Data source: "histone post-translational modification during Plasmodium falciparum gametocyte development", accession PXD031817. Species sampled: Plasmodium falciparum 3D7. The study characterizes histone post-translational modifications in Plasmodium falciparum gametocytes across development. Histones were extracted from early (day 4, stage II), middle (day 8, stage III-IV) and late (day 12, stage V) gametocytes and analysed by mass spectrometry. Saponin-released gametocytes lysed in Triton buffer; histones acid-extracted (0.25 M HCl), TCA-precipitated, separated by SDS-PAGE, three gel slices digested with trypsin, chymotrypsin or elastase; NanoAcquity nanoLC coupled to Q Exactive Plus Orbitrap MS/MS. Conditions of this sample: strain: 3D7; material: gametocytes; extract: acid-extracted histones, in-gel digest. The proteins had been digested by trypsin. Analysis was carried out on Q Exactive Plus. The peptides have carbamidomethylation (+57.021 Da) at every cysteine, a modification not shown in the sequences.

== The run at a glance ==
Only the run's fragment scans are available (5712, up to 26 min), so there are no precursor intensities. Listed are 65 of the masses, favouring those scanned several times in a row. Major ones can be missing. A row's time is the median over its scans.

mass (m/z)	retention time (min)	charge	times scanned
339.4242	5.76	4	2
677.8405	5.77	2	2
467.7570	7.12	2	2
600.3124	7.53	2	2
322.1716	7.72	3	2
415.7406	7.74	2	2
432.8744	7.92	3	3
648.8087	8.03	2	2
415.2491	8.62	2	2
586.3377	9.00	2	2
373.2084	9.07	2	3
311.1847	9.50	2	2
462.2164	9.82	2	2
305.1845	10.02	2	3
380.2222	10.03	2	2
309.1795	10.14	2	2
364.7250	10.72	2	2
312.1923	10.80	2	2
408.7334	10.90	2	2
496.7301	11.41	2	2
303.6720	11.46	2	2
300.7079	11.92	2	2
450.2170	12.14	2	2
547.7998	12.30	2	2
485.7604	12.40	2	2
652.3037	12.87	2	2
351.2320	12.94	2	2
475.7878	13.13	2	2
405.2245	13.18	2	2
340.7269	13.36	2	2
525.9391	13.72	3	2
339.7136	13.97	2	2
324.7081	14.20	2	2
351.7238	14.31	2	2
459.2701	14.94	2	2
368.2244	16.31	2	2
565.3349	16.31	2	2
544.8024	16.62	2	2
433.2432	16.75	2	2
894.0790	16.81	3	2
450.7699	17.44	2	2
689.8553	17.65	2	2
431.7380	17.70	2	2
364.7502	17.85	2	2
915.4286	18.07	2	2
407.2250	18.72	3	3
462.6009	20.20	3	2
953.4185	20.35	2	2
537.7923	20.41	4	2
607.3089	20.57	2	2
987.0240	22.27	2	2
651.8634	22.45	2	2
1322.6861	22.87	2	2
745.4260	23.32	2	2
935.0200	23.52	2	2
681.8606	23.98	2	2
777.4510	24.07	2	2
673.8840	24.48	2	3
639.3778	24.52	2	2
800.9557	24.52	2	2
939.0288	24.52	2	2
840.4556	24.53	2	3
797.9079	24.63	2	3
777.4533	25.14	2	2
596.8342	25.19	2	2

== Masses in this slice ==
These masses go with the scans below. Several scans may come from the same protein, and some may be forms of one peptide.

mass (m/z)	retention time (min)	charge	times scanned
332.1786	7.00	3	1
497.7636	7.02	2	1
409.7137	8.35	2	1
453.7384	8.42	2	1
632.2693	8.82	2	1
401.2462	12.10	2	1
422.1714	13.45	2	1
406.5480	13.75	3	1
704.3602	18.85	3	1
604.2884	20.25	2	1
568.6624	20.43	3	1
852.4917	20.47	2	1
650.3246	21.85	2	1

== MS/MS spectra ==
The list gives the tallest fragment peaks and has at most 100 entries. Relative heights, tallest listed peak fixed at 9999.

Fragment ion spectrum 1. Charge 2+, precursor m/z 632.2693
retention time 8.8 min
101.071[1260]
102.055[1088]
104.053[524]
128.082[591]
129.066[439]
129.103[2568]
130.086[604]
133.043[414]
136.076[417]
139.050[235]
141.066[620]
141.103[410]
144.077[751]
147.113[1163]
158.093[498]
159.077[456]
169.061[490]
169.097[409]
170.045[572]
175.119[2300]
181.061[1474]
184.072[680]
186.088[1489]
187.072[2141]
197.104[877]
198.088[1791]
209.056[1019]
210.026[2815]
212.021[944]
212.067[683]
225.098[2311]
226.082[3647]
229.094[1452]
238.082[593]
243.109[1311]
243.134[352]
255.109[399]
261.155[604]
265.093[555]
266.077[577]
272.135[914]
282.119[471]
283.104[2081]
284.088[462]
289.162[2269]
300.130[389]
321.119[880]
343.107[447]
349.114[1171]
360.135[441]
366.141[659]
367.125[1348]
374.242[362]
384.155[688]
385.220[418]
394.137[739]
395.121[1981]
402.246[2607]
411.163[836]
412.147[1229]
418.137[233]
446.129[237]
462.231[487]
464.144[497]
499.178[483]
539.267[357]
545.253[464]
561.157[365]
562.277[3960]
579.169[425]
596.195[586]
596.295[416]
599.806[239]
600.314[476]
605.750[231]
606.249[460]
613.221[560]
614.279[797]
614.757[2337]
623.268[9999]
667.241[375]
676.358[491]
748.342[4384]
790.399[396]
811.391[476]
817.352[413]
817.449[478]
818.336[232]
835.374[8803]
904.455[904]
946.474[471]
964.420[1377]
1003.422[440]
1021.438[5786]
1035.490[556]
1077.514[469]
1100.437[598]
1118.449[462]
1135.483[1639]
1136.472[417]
Interpreted peaks: 175.12 is y1 +R, 289.16 is y2 +N, 402.25 is y3 +L, 562.28 is y4 +C, 748.34 is y6 +DA, 835.37 is y7 +S, 964.42 is y8 +E, 1021.44 is y9 +G, 1135.48 is y10 +N, 243.11 is b2 +QN, 300.13 is b3 +G, 158.09 is y1-NH3, 385.22 is y3-NH3, 545.25 is y4-NH3, 1003.42 is y9-H2O, 1118.45 is y10-NH3, 225.10 is b2-H2O, 226.08 is b2-NH3, 282.12 is b3-H2O, 283.10 is b3-NH3, 411.16 is b4-H2O, 412.15 is b4-NH3, 499.18 is b5-NH3, 613.22 is b6-H2O, 101.07 is a1, 272.14 is a3, 623.27 is precursor-H2O^2+, 159.08 is GE-CO internal, 169.06 is GE-H2O internal, 187.07 is GE internal, 102.06 is immonium E, 133.04 is immonium C(cam)
Possible peptides:
1. QNGESDACLNR [probable, 90%]
Source protein: 40S ribosomal protein S21 (PF3D7_1144000, Q8IHS5)

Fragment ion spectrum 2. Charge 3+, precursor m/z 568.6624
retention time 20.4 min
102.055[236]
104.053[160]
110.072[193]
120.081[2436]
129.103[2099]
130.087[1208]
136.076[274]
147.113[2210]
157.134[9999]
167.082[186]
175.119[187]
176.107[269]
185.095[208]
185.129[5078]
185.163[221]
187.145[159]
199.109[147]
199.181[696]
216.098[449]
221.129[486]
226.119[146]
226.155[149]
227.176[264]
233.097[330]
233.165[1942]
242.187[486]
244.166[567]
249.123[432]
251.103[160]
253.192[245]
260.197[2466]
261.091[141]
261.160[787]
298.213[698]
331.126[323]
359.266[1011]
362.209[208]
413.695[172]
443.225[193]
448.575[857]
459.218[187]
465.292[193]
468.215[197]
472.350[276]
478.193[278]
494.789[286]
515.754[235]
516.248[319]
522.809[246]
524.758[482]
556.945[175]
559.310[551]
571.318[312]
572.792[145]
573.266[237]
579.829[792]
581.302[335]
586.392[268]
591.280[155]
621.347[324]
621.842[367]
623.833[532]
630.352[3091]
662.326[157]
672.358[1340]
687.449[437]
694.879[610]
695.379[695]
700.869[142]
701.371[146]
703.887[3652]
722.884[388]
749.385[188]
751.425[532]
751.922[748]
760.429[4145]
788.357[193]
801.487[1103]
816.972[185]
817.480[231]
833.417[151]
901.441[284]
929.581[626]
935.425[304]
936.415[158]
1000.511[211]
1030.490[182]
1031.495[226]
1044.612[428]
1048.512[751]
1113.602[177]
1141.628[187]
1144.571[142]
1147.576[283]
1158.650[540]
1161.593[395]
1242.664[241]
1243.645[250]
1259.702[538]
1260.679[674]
Interpreted peaks: 147.11 is y1 +K, 260.20 is y2 +L, 359.27 is y3 +V, 472.35 is y4 +I, 586.39 is y5 +N, 801.49 is y7 +NT, 929.58 is y8 +K, 465.29 is y8^2+, 1044.61 is y9 +D, 522.81 is y9^2+, 1158.65 is y10 +N, 579.83 is y10^2+, 1259.70 is y11 +T, 630.35 is y11^2+, 703.89 is y12^2+ +F, 760.43 is y13^2+ +L, 816.97 is y14^2+ +L, 185.13 is b2 +AL, 298.21 is b3 +L, 129.10 is y1-H2O, 130.09 is y1-NH3, 242.19 is y2-H2O, 1141.63 is y10-NH3, 571.32 is y10-NH3^2+, 1242.66 is y11-NH3, 621.35 is y11-H2O^2+, 621.84 is y11-NH3^2+, 694.88 is y12-H2O^2+, 695.38 is y12-NH3^2+, 751.43 is y13-H2O^2+, 751.92 is y13-NH3^2+, 1000.51 is b9-NH3, 157.13 is a2, 199.18 is LL-CO internal, 216.10 is TN internal, 221.13 is FT-CO internal, 227.18 is LL internal, 233.17 is LF-CO internal, 249.12 is FT internal, 261.16 is LF internal, 331.13 is TND internal, 362.21 is LFT internal, 443.23 is NTNI internal, 459.22 is TNDK internal, 478.19 is FTND internal, 120.08 is immonium F, 817.48 is y14^2+ 13C
Possible peptides:
1. ALLFTNDKNTNIVLK [secure, 99%]
Source protein: ADP/ATP translocase (PF3D7_1037300, Q8IJ34)

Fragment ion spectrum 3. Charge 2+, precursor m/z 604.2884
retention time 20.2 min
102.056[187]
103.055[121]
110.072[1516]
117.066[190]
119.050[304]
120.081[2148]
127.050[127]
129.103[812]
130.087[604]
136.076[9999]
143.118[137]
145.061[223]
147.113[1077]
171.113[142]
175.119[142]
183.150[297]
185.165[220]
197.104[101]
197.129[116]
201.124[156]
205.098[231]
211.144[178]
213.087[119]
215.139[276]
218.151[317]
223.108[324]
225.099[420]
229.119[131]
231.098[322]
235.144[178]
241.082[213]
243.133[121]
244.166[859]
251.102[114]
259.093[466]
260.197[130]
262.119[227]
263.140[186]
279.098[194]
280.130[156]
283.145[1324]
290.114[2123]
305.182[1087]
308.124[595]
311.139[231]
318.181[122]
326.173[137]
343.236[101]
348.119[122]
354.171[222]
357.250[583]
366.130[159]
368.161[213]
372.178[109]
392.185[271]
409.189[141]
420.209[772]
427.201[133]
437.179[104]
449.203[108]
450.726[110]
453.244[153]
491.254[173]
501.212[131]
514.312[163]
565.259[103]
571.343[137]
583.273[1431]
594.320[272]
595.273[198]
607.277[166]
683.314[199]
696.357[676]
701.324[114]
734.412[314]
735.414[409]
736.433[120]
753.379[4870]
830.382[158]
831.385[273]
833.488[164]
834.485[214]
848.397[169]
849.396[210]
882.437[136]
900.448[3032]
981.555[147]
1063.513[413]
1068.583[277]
Interpreted peaks: 147.11 is y1 +K, 218.15 is y2 +A, 305.18 is y3 +S, 420.21 is y4 +D, 583.27 is y5 +Y, 696.36 is y6 +L, 753.38 is y7 +G, 900.45 is y8 +F, 450.73 is y8^2+, 1063.51 is y9 +Y, 145.06 is b2 +GS, 308.12 is b3 +Y, 129.10 is y1-H2O, 130.09 is y1-NH3, 201.12 is y2-NH3, 565.26 is y5-H2O, 882.44 is y8-H2O, 127.05 is b2-H2O, 290.11 is b3-H2O, 437.18 is b4-H2O, 117.07 is a2, 280.13 is a3, 143.12 is GL-CO internal, 171.11 is GL internal, 205.10 is FG internal, 223.11 is SY-CO internal, 251.10 is SY internal, 279.10 is YD internal, 283.15 is YF-CO internal, 311.14 is YF internal, 318.18 is FGL internal, 348.12 is YDS-H2O internal, 366.13 is YDS internal, 368.16 is YFG internal, 392.19 is LYD internal, 449.20 is GLYD internal, 120.08 is immonium F, 136.08 is immonium Y
Possible peptides:
1. GSYFGLYDSAK [secure, 99%]
Source protein: ADP/ATP translocase (PF3D7_1037300, Q8IJ34)

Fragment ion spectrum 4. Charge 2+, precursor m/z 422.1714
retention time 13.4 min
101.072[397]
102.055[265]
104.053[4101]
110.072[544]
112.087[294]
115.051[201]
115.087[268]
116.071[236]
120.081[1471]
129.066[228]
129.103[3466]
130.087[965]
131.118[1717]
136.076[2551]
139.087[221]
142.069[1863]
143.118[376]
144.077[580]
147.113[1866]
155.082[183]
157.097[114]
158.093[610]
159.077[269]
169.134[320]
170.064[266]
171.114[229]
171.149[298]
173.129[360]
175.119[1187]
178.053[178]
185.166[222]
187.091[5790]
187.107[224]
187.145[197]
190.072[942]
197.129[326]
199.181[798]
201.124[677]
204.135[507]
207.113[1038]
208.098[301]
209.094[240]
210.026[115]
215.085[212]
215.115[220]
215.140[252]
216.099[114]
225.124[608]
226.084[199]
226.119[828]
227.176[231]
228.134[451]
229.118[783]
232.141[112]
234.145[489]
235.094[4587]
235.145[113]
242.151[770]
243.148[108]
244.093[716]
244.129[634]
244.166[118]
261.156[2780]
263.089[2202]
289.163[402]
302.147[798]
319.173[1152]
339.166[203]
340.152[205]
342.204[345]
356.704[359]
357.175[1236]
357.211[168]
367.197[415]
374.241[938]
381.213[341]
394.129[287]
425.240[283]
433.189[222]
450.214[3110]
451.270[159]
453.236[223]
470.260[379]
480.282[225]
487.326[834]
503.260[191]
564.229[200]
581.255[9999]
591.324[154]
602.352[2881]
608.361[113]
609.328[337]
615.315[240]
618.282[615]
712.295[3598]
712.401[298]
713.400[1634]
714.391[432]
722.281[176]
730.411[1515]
Interpreted peaks: 175.12 is y1 +R, 232.14 is y2 +G, 319.17 is y3 +S, 450.21 is y4 +M, 581.26 is y5 +M, 712.30 is y6 +M, 263.09 is b2 +MM, 394.13 is b3 +M, 158.09 is y1-NH3, 215.12 is y2-NH3, 302.15 is y3-NH3, 433.19 is y4-NH3, 564.23 is y5-NH3, 235.09 is a2, 104.05 is immonium M, 112.09 is immonium R-NH3
Possible peptides:
1. MMMMSGR [secure, 99%]
Source protein: ADP/ATP translocase (PF3D7_1037300, Q8IJ34)

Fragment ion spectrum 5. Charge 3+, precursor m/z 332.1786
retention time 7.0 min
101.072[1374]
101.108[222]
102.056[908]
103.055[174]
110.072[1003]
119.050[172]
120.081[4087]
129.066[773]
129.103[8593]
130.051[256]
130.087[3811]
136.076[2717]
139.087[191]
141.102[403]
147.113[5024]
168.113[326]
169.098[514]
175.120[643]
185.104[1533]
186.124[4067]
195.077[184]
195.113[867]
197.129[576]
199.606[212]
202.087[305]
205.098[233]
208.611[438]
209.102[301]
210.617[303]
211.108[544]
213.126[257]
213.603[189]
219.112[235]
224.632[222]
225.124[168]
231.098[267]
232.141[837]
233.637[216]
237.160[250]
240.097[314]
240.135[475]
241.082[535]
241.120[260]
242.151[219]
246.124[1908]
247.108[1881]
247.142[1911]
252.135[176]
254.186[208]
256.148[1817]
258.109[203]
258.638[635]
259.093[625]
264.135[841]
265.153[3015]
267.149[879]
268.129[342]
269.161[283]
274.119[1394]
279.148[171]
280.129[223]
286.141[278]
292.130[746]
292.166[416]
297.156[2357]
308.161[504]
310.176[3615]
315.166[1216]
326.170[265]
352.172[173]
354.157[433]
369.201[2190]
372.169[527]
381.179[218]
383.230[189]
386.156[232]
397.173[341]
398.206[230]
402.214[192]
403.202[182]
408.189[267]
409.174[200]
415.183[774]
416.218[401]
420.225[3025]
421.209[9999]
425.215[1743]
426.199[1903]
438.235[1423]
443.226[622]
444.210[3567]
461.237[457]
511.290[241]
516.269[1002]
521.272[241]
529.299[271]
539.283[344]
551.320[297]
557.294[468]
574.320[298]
Interpreted peaks: 147.11 is y1 +K, 310.18 is y2 +Y, 438.24 is y3 +Q, 551.32 is y4 +I, 186.12 is b2 +GK, 315.17 is b3 +E, 444.21 is b4 +E, 557.29 is b5 +I, 279.15 is b5^2+, 129.10 is y1-H2O, 130.09 is y1-NH3, 292.17 is y2-H2O, 420.23 is y3-H2O, 421.21 is y3-NH3, 211.11 is y3-NH3^2+, 168.11 is b2-H2O, 169.10 is b2-NH3, 297.16 is b3-H2O, 426.20 is b4-H2O, 213.60 is b4-H2O^2+, 539.28 is b5-H2O, 529.30 is a5, 231.10 is EE-CO internal, 241.08 is EE-H2O internal, 242.15 is IQ internal, 259.09 is EE internal, 264.14 is QY-CO internal, 292.13 is QY internal, 101.07 is immonium Q, 101.11 is immonium K, 102.06 is immonium E, 136.08 is immonium Y
Possible peptides:
1. GKEEIQYK [secure, 99%]
Source protein: ADP/ATP translocase (PF3D7_1037300, Q8IJ34)

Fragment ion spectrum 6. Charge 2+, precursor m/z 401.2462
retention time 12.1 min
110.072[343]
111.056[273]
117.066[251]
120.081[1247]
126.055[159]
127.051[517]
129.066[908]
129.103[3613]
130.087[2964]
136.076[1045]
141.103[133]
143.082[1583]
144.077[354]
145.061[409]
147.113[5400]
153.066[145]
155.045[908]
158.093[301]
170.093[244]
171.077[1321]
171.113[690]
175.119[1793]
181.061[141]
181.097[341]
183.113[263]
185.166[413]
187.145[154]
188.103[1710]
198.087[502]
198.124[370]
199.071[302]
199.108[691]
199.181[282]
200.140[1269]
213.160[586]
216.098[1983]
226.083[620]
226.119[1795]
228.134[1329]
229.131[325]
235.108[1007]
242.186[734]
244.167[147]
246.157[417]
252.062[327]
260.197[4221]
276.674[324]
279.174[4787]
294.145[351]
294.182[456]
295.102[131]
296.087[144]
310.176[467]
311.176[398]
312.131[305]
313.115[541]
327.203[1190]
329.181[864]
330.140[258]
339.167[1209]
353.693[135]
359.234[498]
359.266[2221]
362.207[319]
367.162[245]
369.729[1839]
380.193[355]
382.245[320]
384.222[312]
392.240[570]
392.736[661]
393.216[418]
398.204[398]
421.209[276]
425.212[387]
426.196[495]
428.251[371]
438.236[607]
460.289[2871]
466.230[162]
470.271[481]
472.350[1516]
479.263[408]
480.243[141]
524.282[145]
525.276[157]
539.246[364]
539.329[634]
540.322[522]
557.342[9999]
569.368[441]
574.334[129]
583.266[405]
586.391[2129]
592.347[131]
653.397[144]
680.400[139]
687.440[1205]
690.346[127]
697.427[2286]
Against scan 2, the neutral mass is about 902.49 Da lighter. The peaks in common include scan 2's y1, y2, y3, y4 and y5.
Interpreted peaks: 147.11 is y1 +K, 260.20 is y2 +L, 359.27 is y3 +V, 472.35 is y4 +I, 586.39 is y5 +N, 687.44 is y6 +T, 216.10 is b2 +NT, 330.14 is b3 +N, 129.10 is y1-H2O, 130.09 is y1-NH3, 242.19 is y2-H2O, 569.37 is y5-NH3, 198.09 is b2-H2O, 199.07 is b2-NH3, 312.13 is b3-H2O, 313.12 is b3-NH3, 425.21 is b4-H2O, 426.20 is b4-NH3, 524.28 is b5-H2O, 188.10 is a2, 392.24 is precursor-H2O^2+, 392.74 is precursor-NH3^2+, 327.20 is NIV internal, 329.18 is TNI internal, 428.25 is TNIV internal
Possible peptides:
1. NTNIVLK [secure, 99%]
Source protein: ADP/ATP translocase (PF3D7_1037300, Q8IJ34)

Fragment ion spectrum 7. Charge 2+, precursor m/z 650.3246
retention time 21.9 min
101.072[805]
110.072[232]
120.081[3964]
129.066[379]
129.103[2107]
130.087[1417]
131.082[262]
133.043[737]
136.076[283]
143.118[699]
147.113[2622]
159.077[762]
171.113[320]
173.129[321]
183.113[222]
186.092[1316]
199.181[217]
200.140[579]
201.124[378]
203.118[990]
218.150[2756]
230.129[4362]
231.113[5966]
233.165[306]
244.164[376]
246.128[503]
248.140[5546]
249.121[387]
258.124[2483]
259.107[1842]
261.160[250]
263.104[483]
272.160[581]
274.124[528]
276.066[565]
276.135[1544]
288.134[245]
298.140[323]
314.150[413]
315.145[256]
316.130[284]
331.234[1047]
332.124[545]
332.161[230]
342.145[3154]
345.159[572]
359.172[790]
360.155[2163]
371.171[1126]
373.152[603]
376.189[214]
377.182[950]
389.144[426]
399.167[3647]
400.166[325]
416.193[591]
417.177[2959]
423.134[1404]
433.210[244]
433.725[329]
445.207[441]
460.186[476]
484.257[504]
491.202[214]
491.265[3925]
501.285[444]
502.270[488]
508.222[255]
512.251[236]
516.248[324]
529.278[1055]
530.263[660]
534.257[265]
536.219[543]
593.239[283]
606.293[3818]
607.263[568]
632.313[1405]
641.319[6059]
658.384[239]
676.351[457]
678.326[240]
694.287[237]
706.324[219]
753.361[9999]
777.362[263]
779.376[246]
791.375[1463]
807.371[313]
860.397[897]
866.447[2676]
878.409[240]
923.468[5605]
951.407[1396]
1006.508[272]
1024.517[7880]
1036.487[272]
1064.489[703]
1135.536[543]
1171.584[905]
Interpreted peaks: 147.11 is y1 +K, 218.15 is y2 +A, 331.23 is y3 +L, 491.27 is y4 +C, 606.29 is y5 +D, 753.36 is y6 +F, 866.45 is y7 +L, 433.73 is y7^2+, 923.47 is y8 +G, 1024.52 is y9 +T, 1171.58 is y10 +F, 276.14 is b2 +QF, 377.18 is b3 +T, 129.10 is y1-H2O, 130.09 is y1-NH3, 200.14 is y2-H2O, 201.12 is y2-NH3, 1006.51 is y9-H2O, 258.12 is b2-H2O, 259.11 is b2-NH3, 359.17 is b3-H2O, 360.16 is b3-NH3, 416.19 is b4-H2O, 417.18 is b4-NH3, 529.28 is b5-H2O, 530.26 is b5-NH3, 676.35 is b6-H2O, 791.38 is b7-H2O, 951.41 is b8-H2O, 1064.49 is b9-H2O, 1135.54 is b10-H2O, 101.07 is a1, 248.14 is a2, 641.32 is precursor-H2O^2+, 131.08 is TG-CO internal, 143.12 is GL-CO internal, 159.08 is TG internal, 171.11 is GL internal, 233.17 is LF-CO internal, 246.13 is CL-CO internal, 261.16 is LF internal, 263.10 is FD internal, 272.16 is TGL internal, 274.12 is CL internal, 276.07 is DC internal, 345.16 is CLA internal, 376.19 is LFD internal, 423.13 is FDC internal, 433.21 is GLFD internal, 460.19 is DCLA internal, 536.22 is LFDC internal, 120.08 is immonium F, 133.04 is immonium C(cam)
Possible peptides:
1. QFTGLFDCLAK [secure, 99%]
Source protein: ADP/ATP translocase (PF3D7_1037300, Q8IJ34)

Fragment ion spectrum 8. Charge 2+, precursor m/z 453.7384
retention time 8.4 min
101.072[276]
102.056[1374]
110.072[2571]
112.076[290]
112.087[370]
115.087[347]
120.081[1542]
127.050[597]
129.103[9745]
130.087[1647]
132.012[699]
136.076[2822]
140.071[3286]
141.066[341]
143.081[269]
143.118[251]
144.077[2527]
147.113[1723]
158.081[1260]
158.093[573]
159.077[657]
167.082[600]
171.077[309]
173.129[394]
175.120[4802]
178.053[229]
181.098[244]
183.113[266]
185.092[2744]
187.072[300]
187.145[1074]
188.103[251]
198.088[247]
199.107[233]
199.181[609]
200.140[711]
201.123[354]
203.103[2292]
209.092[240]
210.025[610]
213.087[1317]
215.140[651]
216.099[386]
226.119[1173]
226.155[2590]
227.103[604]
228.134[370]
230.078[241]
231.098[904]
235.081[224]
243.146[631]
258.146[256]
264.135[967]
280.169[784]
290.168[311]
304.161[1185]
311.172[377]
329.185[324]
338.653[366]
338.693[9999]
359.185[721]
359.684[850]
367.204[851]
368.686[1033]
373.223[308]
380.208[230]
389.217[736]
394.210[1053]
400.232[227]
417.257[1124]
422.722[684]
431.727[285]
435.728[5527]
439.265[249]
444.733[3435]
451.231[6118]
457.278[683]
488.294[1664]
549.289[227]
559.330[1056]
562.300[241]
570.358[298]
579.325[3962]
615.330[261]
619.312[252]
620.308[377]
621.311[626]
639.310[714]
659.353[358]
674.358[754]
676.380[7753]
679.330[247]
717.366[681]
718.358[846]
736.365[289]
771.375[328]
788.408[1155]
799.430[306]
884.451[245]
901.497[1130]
Interpreted peaks: 175.12 is y1 +R, 304.16 is y2 +E, 451.23 is y3 +F, 579.33 is y4 +K, 290.17 is y4^2+, 676.38 is y5 +P, 338.69 is y5^2+, 389.22 is y6^2+ +T, 231.10 is b2 +ET, 158.09 is y1-NH3, 562.30 is y4-NH3, 659.35 is y5-NH3, 380.21 is y6-H2O^2+, 213.09 is b2-H2O, 102.06 is a1, 203.10 is a2, 444.73 is precursor-H2O^2+, 373.22 is PKF internal, 112.09 is immonium R-NH3, 120.08 is immonium F
Possible peptides:
1. ETPKFER [secure, 99%]
Source protein: Uncharacterized protein (PF3D7_0306000, Q9NLB3)

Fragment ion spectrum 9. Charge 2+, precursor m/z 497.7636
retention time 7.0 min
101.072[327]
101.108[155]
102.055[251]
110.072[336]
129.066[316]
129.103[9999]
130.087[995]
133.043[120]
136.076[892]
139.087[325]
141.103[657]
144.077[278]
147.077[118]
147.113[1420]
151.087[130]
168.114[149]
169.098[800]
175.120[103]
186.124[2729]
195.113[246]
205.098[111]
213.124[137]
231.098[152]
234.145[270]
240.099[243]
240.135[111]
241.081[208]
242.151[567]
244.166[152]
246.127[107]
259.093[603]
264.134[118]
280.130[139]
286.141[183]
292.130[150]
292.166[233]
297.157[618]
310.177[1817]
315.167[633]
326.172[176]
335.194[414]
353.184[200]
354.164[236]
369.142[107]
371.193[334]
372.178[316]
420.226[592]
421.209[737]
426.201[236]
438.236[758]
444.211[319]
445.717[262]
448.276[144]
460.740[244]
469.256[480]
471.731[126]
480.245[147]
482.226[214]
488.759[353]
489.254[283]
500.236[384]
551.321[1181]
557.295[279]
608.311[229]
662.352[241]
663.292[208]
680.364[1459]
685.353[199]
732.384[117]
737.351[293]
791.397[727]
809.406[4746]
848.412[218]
The same neutral mass as scan 5, at another charge and at about the same time. Recurring here: that scan's b2, b3, b4, b5, y1, y2, y3 and y4.
Interpreted peaks: 147.11 is y1 +K, 310.18 is y2 +Y, 438.24 is y3 +Q, 551.32 is y4 +I, 680.36 is y5 +E, 809.41 is y6 +E, 469.26 is y7^2+ +K, 186.12 is b2 +GK, 315.17 is b3 +E, 444.21 is b4 +E, 557.30 is b5 +I, 685.35 is b6 +Q, 848.41 is b7 +Y, 129.10 is y1-H2O, 130.09 is y1-NH3, 292.17 is y2-H2O, 420.23 is y3-H2O, 421.21 is y3-NH3, 662.35 is y5-H2O, 791.40 is y6-H2O, 460.74 is y7-NH3^2+, 168.11 is b2-H2O, 169.10 is b2-NH3, 297.16 is b3-H2O, 426.20 is b4-H2O, 488.76 is precursor-H2O^2+, 489.25 is precursor-NH3^2+, 231.10 is EE-CO internal, 241.08 is EE-H2O internal, 242.15 is IQ internal, 259.09 is EE internal, 264.13 is QY-CO internal, 292.13 is QY internal, 353.18 is EIQ-H2O internal, 354.16 is EEI-H2O internal, 371.19 is EIQ internal, 372.18 is EEI internal, 500.24 is EEIQ internal, 101.07 is immonium Q, 101.11 is immonium K, 102.06 is immonium E, 136.08 is immonium Y
Possible peptides:
1. GKEEIQYK [secure, 99%]
Source protein: ADP/ATP translocase (PF3D7_1037300, Q8IJ34)

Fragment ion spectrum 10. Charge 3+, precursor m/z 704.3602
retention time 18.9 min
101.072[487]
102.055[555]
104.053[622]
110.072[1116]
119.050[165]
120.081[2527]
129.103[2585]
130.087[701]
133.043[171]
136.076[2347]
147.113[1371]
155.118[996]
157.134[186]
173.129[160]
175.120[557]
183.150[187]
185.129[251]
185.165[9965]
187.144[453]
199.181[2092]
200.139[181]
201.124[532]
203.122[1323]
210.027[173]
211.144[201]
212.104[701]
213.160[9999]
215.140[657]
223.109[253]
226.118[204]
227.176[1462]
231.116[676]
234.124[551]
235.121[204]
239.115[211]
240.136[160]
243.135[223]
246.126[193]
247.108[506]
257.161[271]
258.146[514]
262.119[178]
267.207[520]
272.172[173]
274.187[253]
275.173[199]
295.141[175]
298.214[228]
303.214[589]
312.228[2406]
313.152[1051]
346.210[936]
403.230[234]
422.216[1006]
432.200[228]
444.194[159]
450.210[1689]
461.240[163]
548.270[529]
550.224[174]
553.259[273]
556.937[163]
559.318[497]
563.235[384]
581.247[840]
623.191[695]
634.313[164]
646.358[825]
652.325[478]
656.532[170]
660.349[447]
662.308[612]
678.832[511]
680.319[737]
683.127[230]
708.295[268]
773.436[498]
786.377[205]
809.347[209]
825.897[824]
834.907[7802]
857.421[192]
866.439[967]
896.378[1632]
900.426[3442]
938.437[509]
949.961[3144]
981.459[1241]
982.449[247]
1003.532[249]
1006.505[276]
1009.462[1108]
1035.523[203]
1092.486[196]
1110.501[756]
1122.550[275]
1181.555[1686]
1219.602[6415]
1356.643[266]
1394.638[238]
Interpreted peaks: 147.11 is y1 +K, 275.17 is y2 +Q, 346.21 is y3 +A, 461.24 is y4 +D, 548.27 is y5 +S, 708.30 is y6 +C, 809.35 is y7 +T, 896.38 is y8 +S, 1009.46 is y9 +I, 1122.55 is y10 +I, 1219.60 is y11 +P, 678.83 is y12^2+ +H, 786.38 is y14^2+ +NT, 834.91 is y15^2+ +P, 900.43 is y16^2+ +M, 949.96 is y17^2+ +V, 1006.51 is y18^2+ +L, 213.16 is b2 +VL, 312.23 is b3 +V, 129.10 is y1-H2O, 130.09 is y1-NH3, 257.16 is y2-H2O, 258.15 is y2-NH3, 553.26 is y10-NH3^2+, 825.90 is y15-H2O^2+, 185.17 is a2, 173.13 is IS-CO internal, 183.15 is PI-CO internal, 201.12 is IS internal, 203.12 is VM-CO internal, 211.14 is PI internal, 212.10 is PN internal, 231.12 is VM internal, 235.12 is HP internal, 239.12 is TH internal, 295.14 is PNT-H2O internal, 313.15 is PNT internal, 444.19 is MPNT internal, 450.21 is PNTH internal, 660.35 is PNTHPI internal, 101.07 is immonium Q, 104.05 is immonium M, 110.07 is immonium H, 133.04 is immonium C(cam)
Possible peptides:
1. VLVMPNTHPIISTCSDAQK [secure, 99%]
Source protein: Dihydroorotase, putative (PF3D7_1472900, Q8IKA9)
Probably co-isolated: ILAEDGYSGVEVR/2 at m/z 704.36, with 175.12 is y1, 227.18 is b2, 274.19 is y2, 298.21 is b3, 403.23 is y3, 559.32 is y5, 646.36 is y6, 866.44 is y8

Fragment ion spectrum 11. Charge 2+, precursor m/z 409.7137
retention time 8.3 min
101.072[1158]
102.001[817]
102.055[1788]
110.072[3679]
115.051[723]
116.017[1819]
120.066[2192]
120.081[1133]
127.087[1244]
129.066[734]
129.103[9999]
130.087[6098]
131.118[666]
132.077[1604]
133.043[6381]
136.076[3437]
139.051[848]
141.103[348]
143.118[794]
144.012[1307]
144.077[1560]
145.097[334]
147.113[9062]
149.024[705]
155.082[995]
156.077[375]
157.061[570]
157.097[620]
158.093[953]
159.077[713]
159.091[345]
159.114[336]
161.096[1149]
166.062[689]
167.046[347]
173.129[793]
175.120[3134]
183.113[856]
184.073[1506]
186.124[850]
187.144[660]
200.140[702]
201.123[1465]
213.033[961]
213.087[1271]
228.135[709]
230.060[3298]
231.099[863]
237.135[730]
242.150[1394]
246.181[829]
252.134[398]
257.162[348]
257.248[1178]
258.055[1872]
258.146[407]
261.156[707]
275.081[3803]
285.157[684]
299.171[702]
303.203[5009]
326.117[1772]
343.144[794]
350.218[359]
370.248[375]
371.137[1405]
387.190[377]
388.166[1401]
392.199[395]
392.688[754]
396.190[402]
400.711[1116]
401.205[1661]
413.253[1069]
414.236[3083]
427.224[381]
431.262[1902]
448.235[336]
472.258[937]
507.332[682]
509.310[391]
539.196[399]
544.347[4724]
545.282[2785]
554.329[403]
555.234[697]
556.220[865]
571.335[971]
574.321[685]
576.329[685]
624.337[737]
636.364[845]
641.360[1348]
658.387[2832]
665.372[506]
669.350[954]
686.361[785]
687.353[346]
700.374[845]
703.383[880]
Interpreted peaks: 147.11 is y1 +K, 246.18 is y2 +V, 303.20 is y3 +G, 431.26 is y4 +Q, 544.35 is y5 +L, 658.39 is y6 +N, 275.08 is b2 +CN, 388.17 is b3 +L, 129.10 is y1-H2O, 130.09 is y1-NH3, 413.25 is y4-H2O, 414.24 is y4-NH3, 641.36 is y6-NH3, 258.06 is b2-NH3, 371.14 is b3-NH3, 555.23 is b5-H2O, 556.22 is b5-NH3, 133.04 is a1, 400.71 is precursor-H2O^2+, 401.21 is precursor-NH3^2+, 285.16 is QGV internal, 299.17 is LQG internal, 101.07 is immonium Q
Possible peptides:
1. CNLQGVK [secure, 99%]
Source protein: Dihydroorotase, putative (PF3D7_1472900, Q8IKA9)

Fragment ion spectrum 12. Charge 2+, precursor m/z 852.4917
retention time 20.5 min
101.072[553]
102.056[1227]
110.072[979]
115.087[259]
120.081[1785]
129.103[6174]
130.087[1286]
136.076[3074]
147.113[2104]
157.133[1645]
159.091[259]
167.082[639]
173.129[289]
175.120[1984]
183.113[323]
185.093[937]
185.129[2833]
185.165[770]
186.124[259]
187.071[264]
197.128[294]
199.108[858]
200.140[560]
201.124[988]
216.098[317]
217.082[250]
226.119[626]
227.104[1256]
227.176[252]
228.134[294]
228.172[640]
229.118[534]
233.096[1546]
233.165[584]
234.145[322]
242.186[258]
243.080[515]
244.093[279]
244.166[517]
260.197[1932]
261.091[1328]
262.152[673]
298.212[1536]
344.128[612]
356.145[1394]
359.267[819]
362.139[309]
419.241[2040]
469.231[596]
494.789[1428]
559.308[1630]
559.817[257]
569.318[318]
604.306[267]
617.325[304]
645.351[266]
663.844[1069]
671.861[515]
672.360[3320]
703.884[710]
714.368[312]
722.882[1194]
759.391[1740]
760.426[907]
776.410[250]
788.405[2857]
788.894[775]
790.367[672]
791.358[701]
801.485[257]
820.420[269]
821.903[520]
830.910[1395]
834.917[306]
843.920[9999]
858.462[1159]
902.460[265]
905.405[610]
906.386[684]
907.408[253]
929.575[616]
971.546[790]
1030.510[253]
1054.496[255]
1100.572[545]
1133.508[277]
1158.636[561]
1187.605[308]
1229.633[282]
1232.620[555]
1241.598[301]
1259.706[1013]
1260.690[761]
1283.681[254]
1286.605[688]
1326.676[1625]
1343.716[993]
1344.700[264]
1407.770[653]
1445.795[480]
Same neutral mass as scan 2, in a different charge state and at about the same time. Recurring here: scan 2's y2, y3, y7, y8, y10, y11, y12^2+ and y13^2+.
Interpreted peaks: 147.11 is y1 +K, 260.20 is y2 +L, 359.27 is y3 +V, 801.49 is y7, 929.58 is y8 +K, 1158.64 is y10 +ND, 1259.71 is y11 +T, 703.88 is y12^2+ +F, 760.43 is y13^2+ +L, 185.13 is b2 +AL, 298.21 is b3 +L, 1232.62 is b11, 722.88 is b13^2+ +IV, 129.10 is y1-H2O, 130.09 is y1-NH3, 242.19 is y2-H2O, 1100.57 is b10-H2O, 714.37 is b13-NH3^2+, 157.13 is a2, 120.08 is immonium F
Possible peptides:
1. ALLFTNDKNTNIVLK [secure, 99%]
Source protein: ADP/ATP translocase (PF3D7_1037300, Q8IJ34)

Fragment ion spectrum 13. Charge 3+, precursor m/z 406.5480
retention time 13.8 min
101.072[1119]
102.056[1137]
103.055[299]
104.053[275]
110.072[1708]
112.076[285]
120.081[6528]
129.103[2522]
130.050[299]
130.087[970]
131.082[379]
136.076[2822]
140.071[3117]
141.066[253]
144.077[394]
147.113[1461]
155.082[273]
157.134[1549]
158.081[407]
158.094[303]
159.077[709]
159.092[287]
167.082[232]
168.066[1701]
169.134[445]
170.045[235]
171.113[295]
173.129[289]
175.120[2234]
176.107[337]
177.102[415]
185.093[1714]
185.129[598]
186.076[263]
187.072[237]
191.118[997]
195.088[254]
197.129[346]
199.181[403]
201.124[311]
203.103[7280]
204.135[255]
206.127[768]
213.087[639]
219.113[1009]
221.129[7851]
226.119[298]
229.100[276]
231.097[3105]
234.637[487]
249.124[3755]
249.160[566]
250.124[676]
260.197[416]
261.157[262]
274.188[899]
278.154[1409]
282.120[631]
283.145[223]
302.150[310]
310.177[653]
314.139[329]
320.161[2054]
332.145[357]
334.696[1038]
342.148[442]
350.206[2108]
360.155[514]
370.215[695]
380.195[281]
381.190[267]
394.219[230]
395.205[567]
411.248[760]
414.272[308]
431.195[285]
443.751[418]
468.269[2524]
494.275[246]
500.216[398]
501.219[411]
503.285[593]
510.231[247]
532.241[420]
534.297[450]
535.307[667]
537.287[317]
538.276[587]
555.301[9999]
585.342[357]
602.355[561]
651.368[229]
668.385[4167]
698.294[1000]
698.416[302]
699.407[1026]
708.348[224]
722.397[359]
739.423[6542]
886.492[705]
Interpreted peaks: 175.12 is y1 +R, 274.19 is y2 +V, 411.25 is y3 +H, 206.13 is y3^2+, 468.27 is y4 +G, 234.64 is y4^2+, 555.30 is y5 +S, 278.15 is y5^2+, 668.39 is y6 +I, 334.70 is y6^2+, 739.42 is y7 +A, 370.22 is y7^2+, 886.49 is y8 +F, 443.75 is y8^2+, 494.28 is y9^2+ +T, 231.10 is b2 +TE, 332.15 is b3 +T, 158.09 is y1-NH3, 394.22 is y3-NH3, 537.29 is y5-H2O, 538.28 is y5-NH3, 722.40 is y7-NH3, 213.09 is b2-H2O, 314.14 is b3-H2O, 532.24 is b5-H2O, 203.10 is a2, 157.13 is AI-CO internal, 173.13 is IS-CO internal, 185.13 is AI internal, 191.12 is FA-CO internal, 195.09 is GH internal, 201.12 is IS internal, 219.11 is FA internal, 221.13 is TF-CO internal, 249.12 is TF internal, 282.12 is SGH internal, 302.15 is TFA-H2O internal, 320.16 is TFA internal, 381.19 is SGHV internal, 395.21 is ISGH internal, 102.06 is immonium E, 110.07 is immonium H, 120.08 is immonium F
Possible peptides:
1. TETFAISGHVR [secure, 99%]
Source protein: 40S ribosomal protein S21 (PF3D7_1144000, Q8IHS5)

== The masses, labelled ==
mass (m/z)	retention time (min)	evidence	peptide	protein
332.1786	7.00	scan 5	GKEEIQYK	ADP/ATP translocase (Q8IJ34)
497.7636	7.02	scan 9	GKEEIQYK	ADP/ATP translocase (Q8IJ34)
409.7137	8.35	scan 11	CNLQGVK	Dihydroorotase, putative (Q8IKA9)
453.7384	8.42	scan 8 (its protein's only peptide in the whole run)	ETPKFER	Uncharacterized protein (Q9NLB3) (rests on one peptide)
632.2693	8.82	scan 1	QNGESDACLNR	40S ribosomal protein S21 (Q8IHS5)
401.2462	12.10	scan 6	NTNIVLK	ADP/ATP translocase (Q8IJ34)
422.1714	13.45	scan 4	MMMMSGR	ADP/ATP translocase (Q8IJ34)
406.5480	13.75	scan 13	TETFAISGHVR	40S ribosomal protein S21 (Q8IHS5)
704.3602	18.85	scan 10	VLVMPNTHPIISTCSDAQK	Dihydroorotase, putative (Q8IKA9)
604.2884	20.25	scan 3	GSYFGLYDSAK	ADP/ATP translocase (Q8IJ34)
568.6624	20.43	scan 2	ALLFTNDKNTNIVLK	ADP/ATP translocase (Q8IJ34)
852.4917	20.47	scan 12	ALLFTNDKNTNIVLK	ADP/ATP translocase (Q8IJ34)
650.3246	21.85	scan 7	QFTGLFDCLAK	ADP/ATP translocase (Q8IJ34)

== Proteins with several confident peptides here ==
- Scans 1 and 13: 2 peptides of 40S ribosomal protein S21 (PF3D7_1144000, Q8IHS5). These scans cover residues 49-70 of its 82 residues.
- Scans 2, 3, 4, 5, 6, 7, 9 and 12: 6 peptides of ADP/ATP translocase (PF3D7_1037300, Q8IJ34). These scans cover residues 154-164, 190-215, 240-246 and 248-255 of its 301 residues.
- Scans 10 and 11: 2 peptides of Dihydroorotase, putative (PF3D7_1472900, Q8IKA9). These scans cover residues 38-56 and 92-98 of its 358 residues.